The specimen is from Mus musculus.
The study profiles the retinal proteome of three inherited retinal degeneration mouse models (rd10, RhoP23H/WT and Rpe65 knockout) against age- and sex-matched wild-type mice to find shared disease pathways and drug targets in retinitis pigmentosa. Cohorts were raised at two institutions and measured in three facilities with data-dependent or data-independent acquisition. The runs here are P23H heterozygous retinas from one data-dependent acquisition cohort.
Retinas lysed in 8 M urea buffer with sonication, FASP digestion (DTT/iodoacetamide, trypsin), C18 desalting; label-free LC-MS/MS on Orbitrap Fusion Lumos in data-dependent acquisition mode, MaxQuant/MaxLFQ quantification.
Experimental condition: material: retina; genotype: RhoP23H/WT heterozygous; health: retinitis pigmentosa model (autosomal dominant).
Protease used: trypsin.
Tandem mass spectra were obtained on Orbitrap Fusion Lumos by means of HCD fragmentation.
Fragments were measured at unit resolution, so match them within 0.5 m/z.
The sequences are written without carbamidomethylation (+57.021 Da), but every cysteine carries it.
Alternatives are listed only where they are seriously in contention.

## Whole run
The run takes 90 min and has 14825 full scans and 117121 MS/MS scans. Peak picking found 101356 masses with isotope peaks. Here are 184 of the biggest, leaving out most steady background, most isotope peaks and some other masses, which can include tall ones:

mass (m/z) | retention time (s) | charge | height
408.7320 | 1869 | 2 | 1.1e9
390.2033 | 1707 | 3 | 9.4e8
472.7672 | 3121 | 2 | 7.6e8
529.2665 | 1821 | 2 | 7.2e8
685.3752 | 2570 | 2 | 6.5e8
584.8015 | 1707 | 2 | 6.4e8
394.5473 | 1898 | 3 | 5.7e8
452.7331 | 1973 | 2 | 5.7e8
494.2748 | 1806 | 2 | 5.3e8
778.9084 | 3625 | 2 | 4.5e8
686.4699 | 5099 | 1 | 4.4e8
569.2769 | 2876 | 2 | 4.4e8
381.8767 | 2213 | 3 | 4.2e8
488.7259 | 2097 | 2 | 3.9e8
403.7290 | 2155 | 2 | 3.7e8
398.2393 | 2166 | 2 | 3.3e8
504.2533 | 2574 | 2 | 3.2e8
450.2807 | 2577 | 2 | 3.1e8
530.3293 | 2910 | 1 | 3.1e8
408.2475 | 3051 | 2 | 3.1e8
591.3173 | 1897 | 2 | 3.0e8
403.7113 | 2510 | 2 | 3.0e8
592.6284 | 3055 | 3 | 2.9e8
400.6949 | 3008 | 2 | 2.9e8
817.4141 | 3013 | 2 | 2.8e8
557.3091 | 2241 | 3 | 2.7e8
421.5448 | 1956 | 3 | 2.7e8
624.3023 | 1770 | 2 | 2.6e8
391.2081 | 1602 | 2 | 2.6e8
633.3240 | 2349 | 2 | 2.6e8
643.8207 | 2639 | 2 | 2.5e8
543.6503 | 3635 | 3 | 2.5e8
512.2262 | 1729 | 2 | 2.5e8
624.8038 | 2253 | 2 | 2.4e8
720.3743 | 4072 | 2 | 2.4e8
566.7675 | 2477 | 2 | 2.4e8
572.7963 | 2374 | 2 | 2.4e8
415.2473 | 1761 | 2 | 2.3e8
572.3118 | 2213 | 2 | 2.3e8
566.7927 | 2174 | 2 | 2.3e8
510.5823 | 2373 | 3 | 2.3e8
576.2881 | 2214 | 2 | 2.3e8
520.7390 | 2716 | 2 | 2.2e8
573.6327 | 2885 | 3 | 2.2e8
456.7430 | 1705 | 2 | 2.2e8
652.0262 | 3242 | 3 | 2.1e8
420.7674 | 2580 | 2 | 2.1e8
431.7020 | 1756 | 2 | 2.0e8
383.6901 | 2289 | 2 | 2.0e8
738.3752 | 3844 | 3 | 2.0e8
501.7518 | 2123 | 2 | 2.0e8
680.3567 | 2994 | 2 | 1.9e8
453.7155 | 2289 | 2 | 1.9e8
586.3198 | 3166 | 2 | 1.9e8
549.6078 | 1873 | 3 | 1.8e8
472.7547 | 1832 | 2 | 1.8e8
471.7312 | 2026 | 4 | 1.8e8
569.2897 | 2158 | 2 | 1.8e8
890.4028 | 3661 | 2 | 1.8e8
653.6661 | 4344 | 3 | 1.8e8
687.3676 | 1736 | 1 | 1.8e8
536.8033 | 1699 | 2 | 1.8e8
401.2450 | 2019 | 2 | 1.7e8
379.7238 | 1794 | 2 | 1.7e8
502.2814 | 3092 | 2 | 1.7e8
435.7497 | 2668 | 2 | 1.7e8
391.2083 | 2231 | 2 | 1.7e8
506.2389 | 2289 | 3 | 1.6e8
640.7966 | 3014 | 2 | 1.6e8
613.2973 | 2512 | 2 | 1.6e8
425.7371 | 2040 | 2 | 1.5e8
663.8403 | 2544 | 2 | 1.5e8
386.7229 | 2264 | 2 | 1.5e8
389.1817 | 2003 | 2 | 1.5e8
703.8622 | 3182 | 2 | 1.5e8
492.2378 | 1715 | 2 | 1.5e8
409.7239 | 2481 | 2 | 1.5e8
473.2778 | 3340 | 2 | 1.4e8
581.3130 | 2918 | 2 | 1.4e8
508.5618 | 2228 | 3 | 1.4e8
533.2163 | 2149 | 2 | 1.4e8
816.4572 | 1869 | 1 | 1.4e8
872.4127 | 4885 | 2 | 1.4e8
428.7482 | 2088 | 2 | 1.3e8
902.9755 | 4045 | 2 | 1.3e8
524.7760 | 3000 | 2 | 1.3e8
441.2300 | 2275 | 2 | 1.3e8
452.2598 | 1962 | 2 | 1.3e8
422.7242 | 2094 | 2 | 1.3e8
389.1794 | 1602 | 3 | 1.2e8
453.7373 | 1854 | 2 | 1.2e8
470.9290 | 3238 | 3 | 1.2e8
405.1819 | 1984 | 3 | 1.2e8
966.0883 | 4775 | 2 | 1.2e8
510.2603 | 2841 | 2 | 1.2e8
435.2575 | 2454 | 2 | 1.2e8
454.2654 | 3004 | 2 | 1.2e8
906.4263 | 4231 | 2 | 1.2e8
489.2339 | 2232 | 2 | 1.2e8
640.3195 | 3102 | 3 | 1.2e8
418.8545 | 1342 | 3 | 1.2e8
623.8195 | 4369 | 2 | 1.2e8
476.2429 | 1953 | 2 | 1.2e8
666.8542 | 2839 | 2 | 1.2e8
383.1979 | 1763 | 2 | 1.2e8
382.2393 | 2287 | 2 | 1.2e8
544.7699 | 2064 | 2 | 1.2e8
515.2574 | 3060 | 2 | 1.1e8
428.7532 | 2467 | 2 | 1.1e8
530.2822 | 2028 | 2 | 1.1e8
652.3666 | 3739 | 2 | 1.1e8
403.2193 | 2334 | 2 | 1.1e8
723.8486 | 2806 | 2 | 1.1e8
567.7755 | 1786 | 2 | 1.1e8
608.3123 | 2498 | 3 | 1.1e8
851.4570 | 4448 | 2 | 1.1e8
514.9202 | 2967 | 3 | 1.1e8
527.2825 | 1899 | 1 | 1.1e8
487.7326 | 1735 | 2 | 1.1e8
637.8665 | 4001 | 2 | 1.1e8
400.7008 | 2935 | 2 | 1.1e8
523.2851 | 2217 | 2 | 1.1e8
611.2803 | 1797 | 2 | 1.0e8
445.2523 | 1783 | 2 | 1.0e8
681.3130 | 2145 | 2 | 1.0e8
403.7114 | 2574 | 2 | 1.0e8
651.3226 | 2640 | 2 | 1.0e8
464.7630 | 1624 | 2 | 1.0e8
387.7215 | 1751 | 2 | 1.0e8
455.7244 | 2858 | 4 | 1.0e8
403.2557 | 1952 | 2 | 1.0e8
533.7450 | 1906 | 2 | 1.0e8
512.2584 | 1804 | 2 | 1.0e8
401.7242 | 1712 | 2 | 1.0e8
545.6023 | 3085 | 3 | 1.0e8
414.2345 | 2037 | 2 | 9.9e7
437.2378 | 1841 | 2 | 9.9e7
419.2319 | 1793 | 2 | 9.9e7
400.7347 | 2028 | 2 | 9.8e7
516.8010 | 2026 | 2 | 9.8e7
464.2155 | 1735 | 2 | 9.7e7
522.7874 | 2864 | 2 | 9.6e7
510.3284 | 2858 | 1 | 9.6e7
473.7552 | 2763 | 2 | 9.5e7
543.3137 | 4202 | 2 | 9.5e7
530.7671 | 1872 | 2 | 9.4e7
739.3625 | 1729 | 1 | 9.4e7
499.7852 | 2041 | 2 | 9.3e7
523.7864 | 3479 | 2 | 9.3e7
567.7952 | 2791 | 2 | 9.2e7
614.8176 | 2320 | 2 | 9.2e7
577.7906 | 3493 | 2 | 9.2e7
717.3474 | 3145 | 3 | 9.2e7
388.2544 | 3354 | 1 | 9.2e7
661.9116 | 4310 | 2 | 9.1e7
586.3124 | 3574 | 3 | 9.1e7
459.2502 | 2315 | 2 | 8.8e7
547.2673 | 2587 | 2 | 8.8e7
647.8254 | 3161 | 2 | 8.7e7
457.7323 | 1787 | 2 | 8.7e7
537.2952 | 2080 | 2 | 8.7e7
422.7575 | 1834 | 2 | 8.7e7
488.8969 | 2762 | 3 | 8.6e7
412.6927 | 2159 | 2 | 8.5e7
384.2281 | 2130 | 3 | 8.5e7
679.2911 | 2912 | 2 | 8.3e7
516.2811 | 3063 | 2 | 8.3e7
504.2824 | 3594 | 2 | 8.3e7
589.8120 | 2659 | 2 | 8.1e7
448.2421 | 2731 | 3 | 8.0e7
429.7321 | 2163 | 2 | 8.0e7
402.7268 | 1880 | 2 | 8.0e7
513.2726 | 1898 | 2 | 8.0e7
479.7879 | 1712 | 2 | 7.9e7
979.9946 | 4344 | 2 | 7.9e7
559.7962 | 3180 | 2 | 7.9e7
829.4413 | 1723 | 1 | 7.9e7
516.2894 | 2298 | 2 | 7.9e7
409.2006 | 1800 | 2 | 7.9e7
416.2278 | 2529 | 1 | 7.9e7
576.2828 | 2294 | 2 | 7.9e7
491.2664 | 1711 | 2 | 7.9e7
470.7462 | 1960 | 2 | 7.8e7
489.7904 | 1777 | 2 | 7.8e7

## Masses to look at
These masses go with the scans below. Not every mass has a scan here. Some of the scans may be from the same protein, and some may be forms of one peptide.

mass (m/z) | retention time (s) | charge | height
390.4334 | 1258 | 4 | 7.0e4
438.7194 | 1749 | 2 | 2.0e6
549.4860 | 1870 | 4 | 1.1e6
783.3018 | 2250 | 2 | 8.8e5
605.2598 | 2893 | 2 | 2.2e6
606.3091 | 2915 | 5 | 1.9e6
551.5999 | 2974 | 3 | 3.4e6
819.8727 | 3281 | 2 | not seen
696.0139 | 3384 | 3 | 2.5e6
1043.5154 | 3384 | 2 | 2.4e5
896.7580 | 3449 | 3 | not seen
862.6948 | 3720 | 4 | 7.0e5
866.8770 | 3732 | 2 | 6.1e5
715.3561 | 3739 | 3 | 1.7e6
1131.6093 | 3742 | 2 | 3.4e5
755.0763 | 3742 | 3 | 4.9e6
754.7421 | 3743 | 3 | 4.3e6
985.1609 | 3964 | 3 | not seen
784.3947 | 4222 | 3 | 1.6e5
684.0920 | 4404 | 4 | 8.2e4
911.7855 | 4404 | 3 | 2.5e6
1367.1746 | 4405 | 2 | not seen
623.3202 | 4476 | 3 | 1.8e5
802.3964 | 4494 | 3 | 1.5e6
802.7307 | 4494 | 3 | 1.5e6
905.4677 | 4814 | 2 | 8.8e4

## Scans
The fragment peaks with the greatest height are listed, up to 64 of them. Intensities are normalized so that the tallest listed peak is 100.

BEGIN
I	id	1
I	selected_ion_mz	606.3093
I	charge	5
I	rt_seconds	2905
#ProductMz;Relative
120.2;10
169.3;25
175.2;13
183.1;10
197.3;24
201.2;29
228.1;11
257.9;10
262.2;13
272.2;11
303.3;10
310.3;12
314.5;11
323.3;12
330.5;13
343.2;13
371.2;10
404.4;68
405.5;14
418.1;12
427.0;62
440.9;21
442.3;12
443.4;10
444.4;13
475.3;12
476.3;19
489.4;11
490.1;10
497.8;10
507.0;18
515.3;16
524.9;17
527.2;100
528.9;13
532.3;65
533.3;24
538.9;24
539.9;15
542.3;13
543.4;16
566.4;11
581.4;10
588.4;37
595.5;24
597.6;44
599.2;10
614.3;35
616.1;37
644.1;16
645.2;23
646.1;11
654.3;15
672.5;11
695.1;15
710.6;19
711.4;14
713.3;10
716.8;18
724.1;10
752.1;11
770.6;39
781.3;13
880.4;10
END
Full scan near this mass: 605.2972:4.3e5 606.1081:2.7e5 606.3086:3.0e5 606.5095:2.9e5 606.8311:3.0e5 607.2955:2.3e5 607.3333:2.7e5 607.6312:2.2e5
Candidate: VHKEDDGVPVICQVEHPAVTGNLQTQR as its M+1 isotope
How sure: 0.80
Other candidates: -
What each peak is:
175.2  y1+ +R
303.3  y2+ +Q
404.4  y3+ +T
532.3  y4+ +Q
183.1  b3++ +VHK
781.3  b7+
880.4  b8+ +V
440.9  b8++
489.4  b9++ +P
538.9  b10++ +V
595.5  b11++ +I
476.3  b4-H2O+
645.2  y5+ or y17-H2O+++
405.5  y3+ M+1
533.3  y4+ M+1

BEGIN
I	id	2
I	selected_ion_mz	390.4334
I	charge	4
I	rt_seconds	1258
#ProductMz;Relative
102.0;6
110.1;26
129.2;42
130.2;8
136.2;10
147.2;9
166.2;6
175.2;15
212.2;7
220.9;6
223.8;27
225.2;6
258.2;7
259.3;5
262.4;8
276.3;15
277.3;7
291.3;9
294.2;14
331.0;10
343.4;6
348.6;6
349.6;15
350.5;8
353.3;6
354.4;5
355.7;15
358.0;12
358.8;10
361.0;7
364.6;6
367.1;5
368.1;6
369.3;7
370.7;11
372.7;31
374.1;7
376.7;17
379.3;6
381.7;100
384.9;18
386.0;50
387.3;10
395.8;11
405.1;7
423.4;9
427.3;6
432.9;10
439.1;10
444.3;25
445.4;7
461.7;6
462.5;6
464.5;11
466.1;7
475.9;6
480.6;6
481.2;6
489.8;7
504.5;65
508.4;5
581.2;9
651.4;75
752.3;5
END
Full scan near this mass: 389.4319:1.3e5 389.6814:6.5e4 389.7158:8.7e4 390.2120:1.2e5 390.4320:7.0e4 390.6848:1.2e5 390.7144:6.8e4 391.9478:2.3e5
Candidate: RHEQSGGPEHGPDR
How sure: 0.99
Other candidates: -
What each peak is:
175.2  y1+ +R
387.3  y3+ +PD
444.3  y4+ +G
581.2  y5+ +H
291.3  y5++
355.7  y6++ +E
432.9  y8++ +GP
504.5  y10++ +SG
294.2  b2+ +RH
423.4  b3+ +E
752.3  b7+
376.7  b7++
489.8  b9++ +PE
372.7  b10+++ +H
369.3  y3-H2O+
129.2  a1+
276.3  b2-H2O+ or b4++
386.0  precursor-H2O++++
110.1  immonium H
445.4  y4+ M+1

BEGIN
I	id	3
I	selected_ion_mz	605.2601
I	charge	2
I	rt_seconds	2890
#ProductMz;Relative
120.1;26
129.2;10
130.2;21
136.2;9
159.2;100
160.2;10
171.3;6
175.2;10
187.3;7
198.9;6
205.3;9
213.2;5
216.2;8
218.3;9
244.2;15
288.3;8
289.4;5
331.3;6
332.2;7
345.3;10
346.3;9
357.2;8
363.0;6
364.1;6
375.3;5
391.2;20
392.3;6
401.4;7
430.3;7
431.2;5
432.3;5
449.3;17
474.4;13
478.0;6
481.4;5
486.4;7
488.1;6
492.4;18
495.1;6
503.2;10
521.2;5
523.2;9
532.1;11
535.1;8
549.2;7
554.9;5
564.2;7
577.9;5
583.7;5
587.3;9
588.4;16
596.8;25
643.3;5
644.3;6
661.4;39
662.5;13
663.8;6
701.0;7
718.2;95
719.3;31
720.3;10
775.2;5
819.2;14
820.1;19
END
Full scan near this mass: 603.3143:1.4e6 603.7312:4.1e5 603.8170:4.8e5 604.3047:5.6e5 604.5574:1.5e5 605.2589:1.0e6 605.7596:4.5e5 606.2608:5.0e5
Candidate: FGWTGPDCNR
How sure: 0.99
Other candidates: -
What each peak is:
175.2  y1+ +R
449.3  y3+ +CN
564.2  y4+ +D
661.4  y5+ +P
331.3  y5++
718.2  y6+ +G
503.2  y8++ +WT
532.1  y9++ +G
205.3  b2+ +FG
391.2  b3+ +W
492.4  b4+ +T
549.2  b5+ +G
643.3  y5-H2O+
644.3  y5-NH3+
187.3  b2-H2O+
159.2  immonium W
392.3  b3+ M+1
662.5  y5+ M+1
719.3  y6+ M+1

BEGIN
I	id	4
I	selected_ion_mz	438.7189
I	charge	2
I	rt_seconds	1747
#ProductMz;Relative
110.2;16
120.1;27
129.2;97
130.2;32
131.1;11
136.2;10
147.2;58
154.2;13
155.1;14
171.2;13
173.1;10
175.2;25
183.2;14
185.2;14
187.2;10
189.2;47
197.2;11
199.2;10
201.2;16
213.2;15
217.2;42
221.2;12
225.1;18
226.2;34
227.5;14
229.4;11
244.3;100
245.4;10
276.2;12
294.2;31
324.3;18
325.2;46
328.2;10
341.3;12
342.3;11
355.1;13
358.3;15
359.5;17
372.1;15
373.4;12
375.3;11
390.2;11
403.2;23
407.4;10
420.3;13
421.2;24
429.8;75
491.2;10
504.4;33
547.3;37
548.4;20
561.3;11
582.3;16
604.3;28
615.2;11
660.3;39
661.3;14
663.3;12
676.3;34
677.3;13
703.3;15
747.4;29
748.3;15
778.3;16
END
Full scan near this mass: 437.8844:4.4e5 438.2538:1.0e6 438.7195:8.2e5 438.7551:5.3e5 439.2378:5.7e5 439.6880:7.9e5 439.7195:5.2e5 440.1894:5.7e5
Candidate: ESRGGNTR
How sure: 0.85
Other candidates: -
What each peak is:
175.2  y1+ +R
276.2  y2+ +T
390.2  y3+ +N
504.4  y5+ +GG
660.3  y6+ +R
747.4  y7+ +S
217.2  b2+ +ES
373.4  b3+ +R
244.3  b5++ +GG
199.2  b2-H2O+
355.1  b3-H2O+
189.2  a2+
429.8  precursor-H2O++
661.3  y6+ M+1
748.3  y7+ M+1

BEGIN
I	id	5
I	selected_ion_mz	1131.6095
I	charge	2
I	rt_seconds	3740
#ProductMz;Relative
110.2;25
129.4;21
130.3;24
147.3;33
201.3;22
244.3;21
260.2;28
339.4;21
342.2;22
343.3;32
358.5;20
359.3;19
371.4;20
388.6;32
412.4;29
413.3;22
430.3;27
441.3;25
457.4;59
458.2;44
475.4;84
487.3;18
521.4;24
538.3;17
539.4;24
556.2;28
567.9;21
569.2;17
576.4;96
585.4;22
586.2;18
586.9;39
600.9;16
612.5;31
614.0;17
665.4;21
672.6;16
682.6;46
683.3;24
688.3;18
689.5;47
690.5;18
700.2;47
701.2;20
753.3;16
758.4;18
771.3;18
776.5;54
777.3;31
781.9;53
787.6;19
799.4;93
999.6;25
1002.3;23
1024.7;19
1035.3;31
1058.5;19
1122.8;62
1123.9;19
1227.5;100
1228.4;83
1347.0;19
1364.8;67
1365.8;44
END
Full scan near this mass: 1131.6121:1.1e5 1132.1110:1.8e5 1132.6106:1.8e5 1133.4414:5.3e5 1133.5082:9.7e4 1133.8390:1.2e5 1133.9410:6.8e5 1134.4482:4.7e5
Candidate: VDQDQNVVHPQLLSLTSQLK
How sure: 0.99
Other candidates: -
What each peak is:
147.3  y1+ +K
260.2  y2+ +L
388.6  y3+ +Q
475.4  y4+ +S
576.4  y5+ +T
689.5  y6+ +L
776.5  y7+ +S
1227.5  y11+
1364.8  y12+ +H
781.9  y14++ +VV
1024.7  y18++
343.3  b3+ +VDQ
586.2  b5+ +DQ
700.2  b6+ +N
799.4  b7+ +V
1035.3  b9+ +VH
787.6  b14++
758.4  y7-H2O+
441.3  b4-NH3+
569.2  b5-NH3+
683.3  b6-NH3+
430.3  a4+
771.3  a7+
1122.8  precursor-H2O++
110.2  immonium H
690.5  y6+ M+1
701.2  b6+ M+1
777.3  y7+ M+1
1228.4  y11+ M+1
1365.8  y12+ M+1

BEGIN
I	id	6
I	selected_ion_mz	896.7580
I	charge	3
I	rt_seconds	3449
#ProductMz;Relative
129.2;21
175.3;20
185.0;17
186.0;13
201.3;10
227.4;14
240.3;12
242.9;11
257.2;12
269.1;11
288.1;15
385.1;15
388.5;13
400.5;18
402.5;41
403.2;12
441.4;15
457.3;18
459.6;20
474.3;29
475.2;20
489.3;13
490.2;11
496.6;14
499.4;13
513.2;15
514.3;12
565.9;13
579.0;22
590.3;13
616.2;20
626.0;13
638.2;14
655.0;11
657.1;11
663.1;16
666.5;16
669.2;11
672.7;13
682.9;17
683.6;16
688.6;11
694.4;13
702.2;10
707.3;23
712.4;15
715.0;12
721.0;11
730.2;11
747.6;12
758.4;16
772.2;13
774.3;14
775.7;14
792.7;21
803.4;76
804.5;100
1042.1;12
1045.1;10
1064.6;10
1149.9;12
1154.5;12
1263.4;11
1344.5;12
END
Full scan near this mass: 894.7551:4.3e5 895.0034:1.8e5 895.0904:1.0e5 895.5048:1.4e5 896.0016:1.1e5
Candidate: EAEEELAASGGQSPTGEQIPQFQQR as its M+1 isotope
How sure: 0.70
Other candidates: EAEEELAASGGQSPTGEQIPQFQQ(+0.98)R, probability 0.10; EAEEELAASGGQSPTGEQIPQFQ(+0.98)QR, probability 0.05
What each peak is (top candidate):
175.3  y1+ +R
803.4  y6+
402.5  y6++
616.2  y10++
666.5  y11++ +T
715.0  y12++ +P
201.3  b2+ +EA
688.6  y5-H2O+
441.4  b4-H2O+

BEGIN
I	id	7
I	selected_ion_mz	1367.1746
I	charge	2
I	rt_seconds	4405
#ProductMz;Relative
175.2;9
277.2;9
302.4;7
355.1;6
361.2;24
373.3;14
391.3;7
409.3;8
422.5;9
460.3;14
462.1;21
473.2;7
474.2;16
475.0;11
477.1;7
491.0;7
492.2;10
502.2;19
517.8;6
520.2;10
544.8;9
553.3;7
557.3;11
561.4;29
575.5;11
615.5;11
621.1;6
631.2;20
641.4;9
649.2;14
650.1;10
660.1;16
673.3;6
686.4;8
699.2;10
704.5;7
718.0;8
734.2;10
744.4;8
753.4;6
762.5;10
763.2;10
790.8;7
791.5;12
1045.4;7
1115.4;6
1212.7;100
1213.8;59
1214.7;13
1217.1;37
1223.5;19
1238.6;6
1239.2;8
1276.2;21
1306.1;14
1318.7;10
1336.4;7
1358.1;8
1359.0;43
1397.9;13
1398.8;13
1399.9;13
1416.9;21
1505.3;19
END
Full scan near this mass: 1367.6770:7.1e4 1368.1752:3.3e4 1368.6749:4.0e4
Candidate: EGDAFELTCEAIGKPQPVMVTWVR
How sure: 0.99
Other candidates: -
What each peak is:
175.2  y1+ +R
460.3  y3+ +WV
561.4  y4+ +T
791.5  y6+ +MV
1115.4  y9+ +QPV
1212.7  y10+ +P
1397.9  y12+ +GK
1217.1  y21++
302.4  b3+ +EGD
373.3  b4+ +A
520.2  b5+ +F
649.2  b6+ +E
762.5  b7+ +L
1223.5  b11+
355.1  b4-H2O+
502.2  b5-H2O+
631.2  b6-H2O+
744.4  b7-H2O+
1318.7  b12-H2O+
492.2  a5+
734.2  a7+
1358.1  precursor-H2O++
1359.0  precursor-NH3++
1213.8  y10+ M+1
1398.8  y12+ M+1

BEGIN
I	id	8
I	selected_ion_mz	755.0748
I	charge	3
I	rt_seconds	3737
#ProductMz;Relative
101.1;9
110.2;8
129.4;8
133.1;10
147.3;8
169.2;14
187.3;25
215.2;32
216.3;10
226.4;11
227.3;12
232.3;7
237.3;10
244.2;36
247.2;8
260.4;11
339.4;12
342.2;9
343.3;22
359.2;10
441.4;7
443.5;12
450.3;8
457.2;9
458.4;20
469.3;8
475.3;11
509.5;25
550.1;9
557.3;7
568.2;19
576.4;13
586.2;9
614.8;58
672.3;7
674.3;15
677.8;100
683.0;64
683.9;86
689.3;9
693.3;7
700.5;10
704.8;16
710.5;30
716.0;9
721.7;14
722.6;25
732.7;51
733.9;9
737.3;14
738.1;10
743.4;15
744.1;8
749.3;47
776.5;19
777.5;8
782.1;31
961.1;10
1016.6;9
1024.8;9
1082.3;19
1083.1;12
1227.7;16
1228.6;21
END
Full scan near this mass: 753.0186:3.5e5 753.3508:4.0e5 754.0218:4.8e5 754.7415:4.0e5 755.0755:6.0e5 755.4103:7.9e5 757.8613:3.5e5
Candidate: VDQDQNVVHPQLLSLTSQLK as its M+1 isotope
How sure: 0.80
Other candidates: -
What each peak is:
147.3  y1+ +K
260.4  y2+ +L
475.3  y4+ +SQ
576.4  y5+ +T
689.3  y6+ +L
776.5  y7+ +S
1227.7  y11+
614.8  y11++
683.0  y12++ +H
732.7  y13++ +V
782.1  y14++ +V
1024.8  y18++
1082.3  y19++ +D
215.2  b2+ +VD
343.3  b3+ +Q
586.2  b5+ +DQ
700.5  b6+ +N
441.4  b4-NH3+
187.3  a2+
458.4  b4+ or y4-NH3+
110.2  immonium H
777.5  y7+ M+1

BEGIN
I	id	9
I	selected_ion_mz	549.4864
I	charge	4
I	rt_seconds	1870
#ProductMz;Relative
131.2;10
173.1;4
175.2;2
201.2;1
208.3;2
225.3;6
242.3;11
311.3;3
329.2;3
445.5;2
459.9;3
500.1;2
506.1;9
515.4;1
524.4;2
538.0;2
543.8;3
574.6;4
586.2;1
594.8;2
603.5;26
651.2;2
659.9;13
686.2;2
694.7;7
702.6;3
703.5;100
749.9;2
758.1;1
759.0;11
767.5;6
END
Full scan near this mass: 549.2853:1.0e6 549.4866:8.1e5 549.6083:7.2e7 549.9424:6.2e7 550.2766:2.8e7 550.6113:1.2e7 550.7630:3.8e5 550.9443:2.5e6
Candidate: EHRCSSSDDDTDVDVEGLR as its M+3 isotope
How sure: 0.50
Other candidates: -
What each peak is:
173.1  y3++ +GLR
703.5  b12++

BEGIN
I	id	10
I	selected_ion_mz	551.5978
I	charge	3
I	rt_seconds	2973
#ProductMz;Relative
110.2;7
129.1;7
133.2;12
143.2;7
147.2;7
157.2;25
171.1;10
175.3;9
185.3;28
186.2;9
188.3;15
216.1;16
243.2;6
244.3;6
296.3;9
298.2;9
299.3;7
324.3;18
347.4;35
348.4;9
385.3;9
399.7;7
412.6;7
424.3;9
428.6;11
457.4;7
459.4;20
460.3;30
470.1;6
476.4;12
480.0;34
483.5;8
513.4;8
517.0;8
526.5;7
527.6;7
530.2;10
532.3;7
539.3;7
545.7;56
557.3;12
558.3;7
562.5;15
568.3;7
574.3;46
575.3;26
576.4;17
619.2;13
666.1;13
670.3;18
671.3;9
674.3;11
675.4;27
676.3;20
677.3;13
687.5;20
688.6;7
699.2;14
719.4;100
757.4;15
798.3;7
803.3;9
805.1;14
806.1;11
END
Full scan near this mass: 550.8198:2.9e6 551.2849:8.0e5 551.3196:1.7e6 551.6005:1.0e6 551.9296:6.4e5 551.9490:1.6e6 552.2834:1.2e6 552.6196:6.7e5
Candidate: RVEFSGECLNLGDR as its M+1 isotope
How sure: 0.65
Other candidates: RVEFSGECLN(+0.98)LGDR, probability 0.20
What each peak is (top candidate):
175.3  y1+ +R
347.4  y3+ +GD
460.3  y4+ +L
574.3  y5+ +N
687.5  y6+ +L
424.3  y7++ +C
699.2  y12++
385.3  b3+ +RVE
532.3  b4+ +F
619.2  b5+ +S
483.5  b8++ +GEC
557.3  y5-NH3+
670.3  y6-NH3+
480.0  y8-H2O++
129.1  a1+
671.3  y6-NH3+ M+1
688.6  y6+ M+1

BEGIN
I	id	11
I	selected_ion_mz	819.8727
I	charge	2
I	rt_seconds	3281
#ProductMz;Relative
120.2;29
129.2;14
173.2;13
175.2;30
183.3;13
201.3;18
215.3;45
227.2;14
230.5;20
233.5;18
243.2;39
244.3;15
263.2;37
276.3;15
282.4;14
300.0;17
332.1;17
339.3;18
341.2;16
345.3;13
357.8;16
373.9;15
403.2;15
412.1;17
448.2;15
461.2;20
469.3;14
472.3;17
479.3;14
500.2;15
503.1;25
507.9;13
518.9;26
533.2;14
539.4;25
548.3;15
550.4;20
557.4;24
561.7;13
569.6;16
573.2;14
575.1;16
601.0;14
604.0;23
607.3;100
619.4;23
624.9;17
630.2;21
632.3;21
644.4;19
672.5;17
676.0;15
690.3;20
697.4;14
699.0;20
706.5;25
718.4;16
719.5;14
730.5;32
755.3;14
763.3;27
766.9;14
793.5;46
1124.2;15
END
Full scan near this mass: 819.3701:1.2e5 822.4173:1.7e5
Candidate: IEN(+0.98)NMDQSVGFVER
How sure: 0.65
Other candidates: IENN(+0.98)MDQSVGFVER, probability 0.30
What each peak is (top candidate):
175.2  y1+ +R
403.2  y3+ +VE
550.4  y4+ +F
607.3  y5+ +G
706.5  y6+ +V
793.5  y7+ +S
518.9  y9++ +DQ
699.0  y12++ +N(+0.98)NM
243.2  b2+ +IE
472.3  b4+ +N(+0.98)N
718.4  b6+ +MD
341.2  b3-NH3+
215.3  a2+
120.2  immonium F

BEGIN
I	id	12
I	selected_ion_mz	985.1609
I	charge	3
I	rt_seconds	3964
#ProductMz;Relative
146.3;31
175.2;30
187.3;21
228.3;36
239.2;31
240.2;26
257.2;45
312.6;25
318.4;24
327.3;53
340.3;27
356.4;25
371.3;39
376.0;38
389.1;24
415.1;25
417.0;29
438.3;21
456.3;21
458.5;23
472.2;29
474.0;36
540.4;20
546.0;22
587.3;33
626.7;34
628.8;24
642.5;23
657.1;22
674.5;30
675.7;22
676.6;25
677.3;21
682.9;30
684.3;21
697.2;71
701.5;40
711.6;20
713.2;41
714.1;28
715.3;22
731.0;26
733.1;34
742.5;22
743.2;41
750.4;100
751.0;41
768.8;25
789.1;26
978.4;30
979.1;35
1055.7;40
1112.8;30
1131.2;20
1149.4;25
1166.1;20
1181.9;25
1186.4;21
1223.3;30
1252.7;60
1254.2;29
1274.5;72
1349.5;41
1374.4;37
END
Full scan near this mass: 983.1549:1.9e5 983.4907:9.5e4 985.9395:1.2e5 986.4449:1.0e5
Candidate: QQPTQFINPETPGYVGFANLPNQVHR as its M+1 isotope
How sure: 0.40
Other candidates: QQPTQFIN(+0.98)PETPGYVGFANLPNQVHR, probability 0.20; QQPTQ(+0.98)FINPETPGYVGFANLPNQVHR, probability 0.10
What each peak is (top candidate):
175.2  y1+ +R
327.3  y5++
750.4  y6+ +P
376.0  y6++
1252.7  y11+
676.6  y12++ +V
1055.7  y19++
257.2  b2+ +QQ
239.2  b2-H2O+
438.3  b4-NH3+
979.1  precursor-H2O+++

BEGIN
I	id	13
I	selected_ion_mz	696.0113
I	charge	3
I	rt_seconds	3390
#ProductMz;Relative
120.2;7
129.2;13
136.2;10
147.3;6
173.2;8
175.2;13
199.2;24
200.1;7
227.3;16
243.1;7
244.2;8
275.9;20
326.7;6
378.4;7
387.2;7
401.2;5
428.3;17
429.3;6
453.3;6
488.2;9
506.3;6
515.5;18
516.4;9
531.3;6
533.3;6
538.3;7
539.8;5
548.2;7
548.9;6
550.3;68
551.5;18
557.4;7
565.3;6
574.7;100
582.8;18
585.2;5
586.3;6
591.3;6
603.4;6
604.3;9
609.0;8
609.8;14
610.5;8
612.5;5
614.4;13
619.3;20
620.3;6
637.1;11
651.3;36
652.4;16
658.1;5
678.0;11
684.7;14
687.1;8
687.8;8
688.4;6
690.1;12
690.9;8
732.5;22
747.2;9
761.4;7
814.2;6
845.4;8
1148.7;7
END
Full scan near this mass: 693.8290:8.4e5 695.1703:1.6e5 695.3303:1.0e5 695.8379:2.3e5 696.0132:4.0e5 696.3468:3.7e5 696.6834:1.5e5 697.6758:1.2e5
Candidate: LIKDDFLQQNGYTPYDR
How sure: 0.99
Other candidates: -
What each peak is:
175.2  y1+ +R
550.3  y4+ +PYD
275.9  y4++
651.3  y5+ +T
678.0  y11++
227.3  b2+ +LI
732.5  b6+
845.4  b7+ +L
551.5  b9++ +QQ
637.1  b11++ +NG
533.3  y4-NH3+
199.2  a2+
690.1  precursor-H2O+++
120.2  immonium F
136.2  immonium Y
652.4  y5+ M+1

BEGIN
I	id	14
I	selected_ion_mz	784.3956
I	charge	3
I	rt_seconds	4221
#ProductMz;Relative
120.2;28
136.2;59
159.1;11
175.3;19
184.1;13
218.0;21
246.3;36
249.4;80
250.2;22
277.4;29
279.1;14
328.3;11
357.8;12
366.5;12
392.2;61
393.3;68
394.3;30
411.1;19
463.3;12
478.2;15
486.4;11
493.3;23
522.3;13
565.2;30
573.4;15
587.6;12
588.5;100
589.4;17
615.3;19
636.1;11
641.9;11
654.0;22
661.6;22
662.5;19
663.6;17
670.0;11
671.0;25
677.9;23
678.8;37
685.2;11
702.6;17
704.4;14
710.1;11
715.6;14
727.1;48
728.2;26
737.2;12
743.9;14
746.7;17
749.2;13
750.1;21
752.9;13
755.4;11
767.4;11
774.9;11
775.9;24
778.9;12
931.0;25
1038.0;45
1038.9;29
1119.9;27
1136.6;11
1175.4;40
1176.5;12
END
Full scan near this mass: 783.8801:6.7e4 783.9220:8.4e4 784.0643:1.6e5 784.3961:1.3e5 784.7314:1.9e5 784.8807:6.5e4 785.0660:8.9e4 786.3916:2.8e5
Candidate: LYDVDGN(+0.98)GCIDRDELLTIIR
How sure: 0.85
Other candidates: -
What each peak is:
175.3  y1+ +R
615.3  y5+
678.8  y11++
931.0  y16++
1038.0  y18++ +DV
1119.9  y19++ +Y
392.2  b3+ +LYD
246.3  b4++ +V
249.4  a2+
136.2  immonium Y

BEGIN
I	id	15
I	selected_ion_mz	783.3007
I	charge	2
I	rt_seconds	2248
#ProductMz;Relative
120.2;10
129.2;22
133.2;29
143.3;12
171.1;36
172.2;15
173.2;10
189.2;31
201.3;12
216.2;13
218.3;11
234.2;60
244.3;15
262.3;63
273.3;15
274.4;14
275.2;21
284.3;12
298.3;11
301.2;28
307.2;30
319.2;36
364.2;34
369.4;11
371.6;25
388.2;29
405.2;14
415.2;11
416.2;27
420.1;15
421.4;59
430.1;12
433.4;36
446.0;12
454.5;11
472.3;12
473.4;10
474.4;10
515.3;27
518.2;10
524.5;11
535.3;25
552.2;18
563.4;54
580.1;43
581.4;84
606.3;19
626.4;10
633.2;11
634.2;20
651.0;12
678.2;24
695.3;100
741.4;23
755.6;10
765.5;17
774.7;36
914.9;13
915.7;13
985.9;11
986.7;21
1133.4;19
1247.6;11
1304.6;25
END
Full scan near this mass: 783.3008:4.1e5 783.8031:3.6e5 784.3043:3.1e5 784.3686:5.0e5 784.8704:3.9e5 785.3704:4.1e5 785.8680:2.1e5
Candidate: CTGNFAGYNCGGCK
How sure: 0.99
Other candidates: -
What each peak is:
307.2  y2+ +CK
364.2  y3+ +G
421.4  y4+ +G
581.4  y5+ +C
695.3  y6+ +N
1133.4  y10+
1247.6  y11+ +N
1304.6  y12+ +G
262.3  b2+ +CT
319.2  b3+ +G
433.4  b4+ +N
580.1  b5+ +F
129.2  y1-H2O+
244.3  b2-H2O+
301.2  b3-H2O+
415.2  b4-H2O+
416.2  b4-NH3+
634.2  b6-NH3+
133.2  a1+
234.2  a2+
405.2  a4+
552.2  a5+
563.4  y5-H2O+ or b5-NH3+
774.7  precursor-H2O++
120.2  immonium F

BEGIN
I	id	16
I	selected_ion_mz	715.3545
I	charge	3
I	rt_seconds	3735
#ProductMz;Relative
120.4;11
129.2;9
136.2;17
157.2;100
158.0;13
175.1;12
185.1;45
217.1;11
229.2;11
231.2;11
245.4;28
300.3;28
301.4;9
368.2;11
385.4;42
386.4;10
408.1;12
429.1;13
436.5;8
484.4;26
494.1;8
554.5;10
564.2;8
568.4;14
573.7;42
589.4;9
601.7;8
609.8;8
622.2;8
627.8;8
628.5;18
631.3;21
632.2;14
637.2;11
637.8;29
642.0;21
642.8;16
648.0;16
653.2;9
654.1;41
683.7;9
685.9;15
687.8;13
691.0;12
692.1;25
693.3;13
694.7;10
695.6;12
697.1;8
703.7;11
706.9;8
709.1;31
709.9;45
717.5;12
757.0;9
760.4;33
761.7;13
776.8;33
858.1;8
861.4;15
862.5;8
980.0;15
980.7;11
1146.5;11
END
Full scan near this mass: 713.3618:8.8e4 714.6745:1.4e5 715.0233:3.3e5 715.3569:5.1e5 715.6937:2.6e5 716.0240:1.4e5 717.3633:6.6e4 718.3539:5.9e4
Candidate: ALDEYYDKHFTEFVPLR as its M+1 isotope
How sure: 0.90
Other candidates: -
What each peak is:
175.1  y1+ +R
385.4  y3+ +PL
484.4  y4+ +V
631.3  y5+ +F
760.4  y6+ +E
861.4  y7+ +T
573.7  y9++ +HF
637.8  y10++ +K
694.7  y11++ +D
776.8  y12++ +Y
858.1  y13++ +Y
980.0  y15++ +DE
654.1  y15+++
185.1  b2+ +AL
300.3  b3+ +D
429.1  b4+ +E
568.4  b9++
642.0  b10++ +F
757.0  b12++ +TE
368.2  y3-NH3+
157.2  a2+
709.1  precursor-H2O+++
136.2  immonium Y
386.4  y3+ M+1
862.5  y7+ M+1

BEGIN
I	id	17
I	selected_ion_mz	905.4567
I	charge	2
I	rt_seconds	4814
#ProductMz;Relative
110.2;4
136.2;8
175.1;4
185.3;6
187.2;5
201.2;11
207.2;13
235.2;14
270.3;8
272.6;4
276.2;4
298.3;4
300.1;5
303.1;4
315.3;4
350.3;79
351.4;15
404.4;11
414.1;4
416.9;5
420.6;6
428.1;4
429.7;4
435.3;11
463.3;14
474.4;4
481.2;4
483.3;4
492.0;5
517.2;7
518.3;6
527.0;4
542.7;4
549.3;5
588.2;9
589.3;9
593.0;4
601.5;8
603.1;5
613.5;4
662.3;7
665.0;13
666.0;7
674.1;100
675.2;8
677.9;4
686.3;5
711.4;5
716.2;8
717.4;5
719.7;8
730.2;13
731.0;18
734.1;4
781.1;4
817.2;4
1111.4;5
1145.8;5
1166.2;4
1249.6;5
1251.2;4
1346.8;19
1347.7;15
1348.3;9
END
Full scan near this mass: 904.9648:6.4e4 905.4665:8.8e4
Candidate: AYDLPGDFLTQALTQR as its M+1 isotope
How sure: 0.60
Other candidates: AYDLPGDFLTQ(+0.98)ALTQR, probability 0.15
What each peak is (top candidate):
175.1  y1+ +R
303.1  y2+ +Q
404.4  y3+ +T
517.2  y4+ +L
1346.8  y12+
674.1  y12++
235.2  b2+ +AY
350.3  b3+ +D
463.3  b4+ +L
665.0  y12-H2O++
207.2  a2+
435.3  a4+
588.2  y5+ or y10-H2O++
136.2  immonium Y
351.4  b3+ M+1
1347.7  y12+ M+1

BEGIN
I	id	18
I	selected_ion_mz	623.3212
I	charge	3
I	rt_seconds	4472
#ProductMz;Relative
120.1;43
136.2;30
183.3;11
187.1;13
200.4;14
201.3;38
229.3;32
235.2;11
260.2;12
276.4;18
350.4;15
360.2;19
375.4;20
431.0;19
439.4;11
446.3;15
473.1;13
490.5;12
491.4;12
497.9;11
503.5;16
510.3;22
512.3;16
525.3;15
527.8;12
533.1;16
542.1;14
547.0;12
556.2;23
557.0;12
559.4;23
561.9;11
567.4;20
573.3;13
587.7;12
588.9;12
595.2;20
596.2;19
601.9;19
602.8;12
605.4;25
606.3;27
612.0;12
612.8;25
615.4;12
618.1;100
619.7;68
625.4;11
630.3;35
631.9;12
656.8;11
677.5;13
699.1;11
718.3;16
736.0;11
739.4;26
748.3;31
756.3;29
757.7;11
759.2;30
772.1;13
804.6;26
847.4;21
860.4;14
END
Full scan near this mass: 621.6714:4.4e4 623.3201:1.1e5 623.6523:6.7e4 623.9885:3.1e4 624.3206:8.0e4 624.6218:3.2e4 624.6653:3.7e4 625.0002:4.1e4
Candidate: not identified

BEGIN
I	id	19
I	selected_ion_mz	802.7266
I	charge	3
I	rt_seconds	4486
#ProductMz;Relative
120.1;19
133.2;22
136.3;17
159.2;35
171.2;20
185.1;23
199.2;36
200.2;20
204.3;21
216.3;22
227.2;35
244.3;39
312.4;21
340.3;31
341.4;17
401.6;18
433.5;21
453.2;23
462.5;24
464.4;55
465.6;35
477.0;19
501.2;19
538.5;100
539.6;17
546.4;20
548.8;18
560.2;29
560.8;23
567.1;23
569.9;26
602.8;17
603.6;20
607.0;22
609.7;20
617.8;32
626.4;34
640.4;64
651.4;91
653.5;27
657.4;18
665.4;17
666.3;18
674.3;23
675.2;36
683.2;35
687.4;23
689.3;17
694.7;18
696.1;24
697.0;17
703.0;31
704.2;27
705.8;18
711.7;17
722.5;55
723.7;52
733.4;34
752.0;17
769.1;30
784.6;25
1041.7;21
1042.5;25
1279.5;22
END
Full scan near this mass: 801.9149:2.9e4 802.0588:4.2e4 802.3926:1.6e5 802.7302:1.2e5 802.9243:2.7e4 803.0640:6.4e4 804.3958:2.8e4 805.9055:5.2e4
Candidate: DQSPASHEIATNLGDFAISLYR as its M+1 isotope
How sure: 0.20
Other candidates: DQSPASHEIATN(+0.98)LGDFAISLYR, probability 0.20
What each peak is (top candidate):
538.5  y4+
651.4  y5+ +I
722.5  y6+ +A
1041.7  y9+ +GDF
244.3  b2+ +DQ
626.4  b12++
683.2  b13++ +L
711.7  b14++ +G
433.5  y3-H2O+
227.2  b2-NH3+
216.3  a2+
120.1  immonium F
136.3  immonium Y
539.6  y4+ M+1

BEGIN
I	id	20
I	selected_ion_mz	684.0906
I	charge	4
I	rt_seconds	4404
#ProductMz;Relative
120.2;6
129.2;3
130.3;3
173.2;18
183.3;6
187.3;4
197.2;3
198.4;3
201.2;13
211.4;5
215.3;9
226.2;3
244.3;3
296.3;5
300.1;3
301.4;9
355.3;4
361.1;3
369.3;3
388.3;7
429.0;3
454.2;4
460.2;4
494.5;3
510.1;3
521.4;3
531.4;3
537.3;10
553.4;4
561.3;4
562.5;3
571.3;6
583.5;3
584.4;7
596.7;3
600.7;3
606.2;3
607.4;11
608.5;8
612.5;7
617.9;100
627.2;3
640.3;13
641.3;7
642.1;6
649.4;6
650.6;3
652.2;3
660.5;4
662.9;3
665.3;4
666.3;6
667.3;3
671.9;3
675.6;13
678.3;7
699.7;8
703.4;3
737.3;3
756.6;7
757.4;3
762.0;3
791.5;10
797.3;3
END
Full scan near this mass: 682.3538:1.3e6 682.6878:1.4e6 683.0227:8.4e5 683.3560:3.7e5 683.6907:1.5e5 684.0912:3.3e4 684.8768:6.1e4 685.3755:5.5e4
The same neutral mass as scan 7, at another charge and at about the same time. The peaks in common include scan 7's b6+, y3+, y4+ and y6+.
Candidate: EGDAFELTCEAIGKPQPVMVTWVR
How sure: 0.90
Other candidates: -
What each peak is:
460.2  y3+ +WVR
561.3  y4+ +T
660.5  y5+ +V
791.5  y6+ +M
649.4  b6+
120.2  immonium F

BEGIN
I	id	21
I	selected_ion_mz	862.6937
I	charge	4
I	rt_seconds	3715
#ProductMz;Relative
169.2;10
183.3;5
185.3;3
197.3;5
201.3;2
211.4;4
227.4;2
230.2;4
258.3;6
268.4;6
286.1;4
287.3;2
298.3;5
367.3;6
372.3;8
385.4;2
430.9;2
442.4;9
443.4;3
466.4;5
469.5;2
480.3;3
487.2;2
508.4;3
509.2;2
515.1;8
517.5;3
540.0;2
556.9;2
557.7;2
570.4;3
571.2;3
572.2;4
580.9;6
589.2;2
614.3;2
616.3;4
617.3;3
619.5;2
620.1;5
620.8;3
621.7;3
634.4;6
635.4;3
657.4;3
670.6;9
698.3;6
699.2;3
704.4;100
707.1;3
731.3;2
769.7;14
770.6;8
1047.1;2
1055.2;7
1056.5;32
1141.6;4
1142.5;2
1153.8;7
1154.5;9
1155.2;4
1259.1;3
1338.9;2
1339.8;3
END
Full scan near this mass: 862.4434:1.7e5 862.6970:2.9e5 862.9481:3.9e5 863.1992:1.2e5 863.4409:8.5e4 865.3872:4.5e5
Candidate: VTGTQFPEAPLPVPCNPNDVSHGYVTVKPGIR as its M+1 isotope
How sure: 0.40
Other candidates: VTGTQFPEAPLPVPCN(+0.98)PNDVSHGYVTVKPGIR, probability 0.20; VTGTQFPEAPLPVPCNPN(+0.98)DVSHGYVTVKPGIR, probability 0.20
What each peak is (top candidate):
442.4  y4+
570.4  y5+ +K
704.4  y19+++
1153.8  y21++ +PV
769.7  y21+++
201.3  b2+ +VT
258.3  b3+ +G
487.2  b5+ +TQ
634.4  b6+ +F
1141.6  b11+
230.2  a3+
443.4  y4+ M+1
635.4  b6+ M+1
1142.5  b11+ M+1

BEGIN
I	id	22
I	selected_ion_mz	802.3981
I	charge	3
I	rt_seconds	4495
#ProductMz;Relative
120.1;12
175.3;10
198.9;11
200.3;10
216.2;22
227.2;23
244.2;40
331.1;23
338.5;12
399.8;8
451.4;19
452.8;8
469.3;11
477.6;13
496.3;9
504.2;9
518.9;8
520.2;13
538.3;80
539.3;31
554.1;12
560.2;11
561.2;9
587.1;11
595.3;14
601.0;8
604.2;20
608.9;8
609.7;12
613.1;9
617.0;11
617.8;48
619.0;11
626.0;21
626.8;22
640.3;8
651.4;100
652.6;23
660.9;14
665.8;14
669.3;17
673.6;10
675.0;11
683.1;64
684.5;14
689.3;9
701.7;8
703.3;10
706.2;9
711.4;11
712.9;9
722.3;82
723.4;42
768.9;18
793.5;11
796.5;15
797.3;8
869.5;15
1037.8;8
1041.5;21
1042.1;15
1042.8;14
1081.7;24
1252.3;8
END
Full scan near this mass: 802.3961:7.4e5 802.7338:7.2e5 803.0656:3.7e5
Candidate: DQSPASHEIATNLGDFAISLYR
How sure: 0.99
Other candidates: -
What each peak is:
175.3  y1+ +R
451.4  y3+ +LY
538.3  y4+ +S
651.4  y5+ +I
722.3  y6+ +A
869.5  y7+ +F
1041.5  y9+ +GD
1081.7  y20++
244.2  b2+ +DQ
331.1  b3+ +S
518.9  b10++
683.1  b13++ +TNL
711.4  b14++ +G
216.2  a2+
796.5  precursor-H2O+++
120.1  immonium F
539.3  y4+ M+1

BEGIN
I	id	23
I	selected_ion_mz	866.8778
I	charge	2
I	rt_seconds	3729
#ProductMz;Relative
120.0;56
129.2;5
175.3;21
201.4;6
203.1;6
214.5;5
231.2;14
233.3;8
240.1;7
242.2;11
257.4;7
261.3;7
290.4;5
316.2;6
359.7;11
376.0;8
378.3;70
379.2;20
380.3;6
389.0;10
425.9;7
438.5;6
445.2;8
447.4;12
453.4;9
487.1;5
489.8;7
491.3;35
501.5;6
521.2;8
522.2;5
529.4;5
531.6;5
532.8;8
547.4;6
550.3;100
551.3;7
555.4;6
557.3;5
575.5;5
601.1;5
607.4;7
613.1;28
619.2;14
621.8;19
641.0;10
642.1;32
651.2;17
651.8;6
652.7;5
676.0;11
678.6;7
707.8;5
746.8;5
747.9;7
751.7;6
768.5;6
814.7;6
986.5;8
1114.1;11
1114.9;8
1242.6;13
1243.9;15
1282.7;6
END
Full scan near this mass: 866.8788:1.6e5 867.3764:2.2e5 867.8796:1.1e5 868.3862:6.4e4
Compared with scan 13, the neutral mass is about 353.27 Da lighter. The peaks in common include scan 13's y1+, y4+ and y5+.
Candidate: DDFLQQN(+0.98)GYTPYDR
How sure: 0.98
Other candidates: -
What each peak is:
175.3  y1+ +R
290.4  y2+ +D
453.4  y3+ +Y
550.3  y4+ +P
651.2  y5+ +T
986.5  y8+ +N(+0.98)GY
1242.6  y10+ +QQ
621.8  y10++
678.6  y11++ +L
231.2  b2+ +DD
378.3  b3+ +F
491.3  b4+ +L
619.2  b5+ +Q
203.1  a2+
120.0  immonium F
379.2  b3+ M+1
551.3  y4+ M+1

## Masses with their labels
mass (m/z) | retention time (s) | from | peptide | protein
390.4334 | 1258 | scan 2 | RHEQSGGPEHGPDR | Wdr33
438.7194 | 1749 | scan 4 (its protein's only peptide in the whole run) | ESRGGNTR | Tcp11 (rests on one peptide)
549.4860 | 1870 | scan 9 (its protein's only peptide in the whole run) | EHRCSSSDDDTDVDVEGLR as its M+3 isotope (only a guess) | Pbxip1, if the peptide is right (rests on one peptide)
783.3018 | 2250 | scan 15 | CTGNFAGYNCGGCK | Dct
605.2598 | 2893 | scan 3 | FGWTGPDCNR | Dct
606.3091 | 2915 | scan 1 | VHKEDDGVPVICQVEHPAVTGNLQTQR as its M+1 isotope (uncertain) | Cadm1, if the peptide is right
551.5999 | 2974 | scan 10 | RVEFSGECLNLGDR as its M+1 isotope (uncertain) | Crybb1
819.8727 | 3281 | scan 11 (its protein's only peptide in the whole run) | IEN(+0.98)NMDQSVGFVER (site uncertain) | Stx3 (or a close relative) (rests on one peptide)
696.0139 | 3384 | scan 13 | LIKDDFLQQNGYTPYDR | Atp6v1a
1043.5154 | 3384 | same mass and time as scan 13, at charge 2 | LIKDDFLQQNGYTPYDR | Atp6v1a
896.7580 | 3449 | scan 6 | EAEEELAASGGQSPTGEQIPQFQQR as its M+1 isotope (modification uncertain) | Macf1
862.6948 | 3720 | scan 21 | VTGTQFPEAPLPVPCNPNDVSHGYVTVKPGIR as its M+1 isotope (only a guess) | Ephx2, if the peptide is right
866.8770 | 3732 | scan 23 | DDFLQQN(+0.98)GYTPYDR | Atp6v1a
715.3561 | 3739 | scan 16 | ALDEYYDKHFTEFVPLR as its M+1 isotope | Atp6v1a
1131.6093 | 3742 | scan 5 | VDQDQNVVHPQLLSLTSQLK | Slc12a5
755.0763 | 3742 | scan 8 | VDQDQNVVHPQLLSLTSQLK as its M+1 isotope (uncertain) | Slc12a5, if the peptide is right
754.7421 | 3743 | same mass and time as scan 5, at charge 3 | VDQDQNVVHPQLLSLTSQLK | Slc12a5
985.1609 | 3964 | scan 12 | QQPTQFINPETPGYVGFANLPNQVHR as its M+1 isotope (only a guess) | Septin2, if the peptide is right
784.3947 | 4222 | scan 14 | LYDVDGN(+0.98)GCIDRDELLTIIR | Guca1a
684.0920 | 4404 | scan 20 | EGDAFELTCEAIGKPQPVMVTWVR | Cadm1
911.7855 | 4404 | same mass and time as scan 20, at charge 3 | EGDAFELTCEAIGKPQPVMVTWVR | Cadm1
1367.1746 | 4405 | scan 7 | EGDAFELTCEAIGKPQPVMVTWVR | Cadm1
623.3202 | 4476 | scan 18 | unknown | -
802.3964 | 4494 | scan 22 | DQSPASHEIATNLGDFAISLYR | Serpina1e (or a close relative)
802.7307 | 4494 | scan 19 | DQSPASHEIATNLGDFAISLYR as its M+1 isotope (only a guess) | Serpina1e (or a close relative), if the peptide is right
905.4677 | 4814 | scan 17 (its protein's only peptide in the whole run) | AYDLPGDFLTQALTQR as its M+1 isotope (uncertain) | Ufl1, if the peptide is right (rests on one peptide)

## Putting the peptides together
- Scans 3 and 15: 2 peptides of L-dopachrome tautomerase (Dct, P29812). These scans cover residues 97-120 of its 517 residues.
- Scans 13, 16 and 23: 3 peptides of V-type proton ATPase catalytic subunit A (Atp6v1a, P50516). These scans cover residues 460-476 and 514-530 of its 617 residues.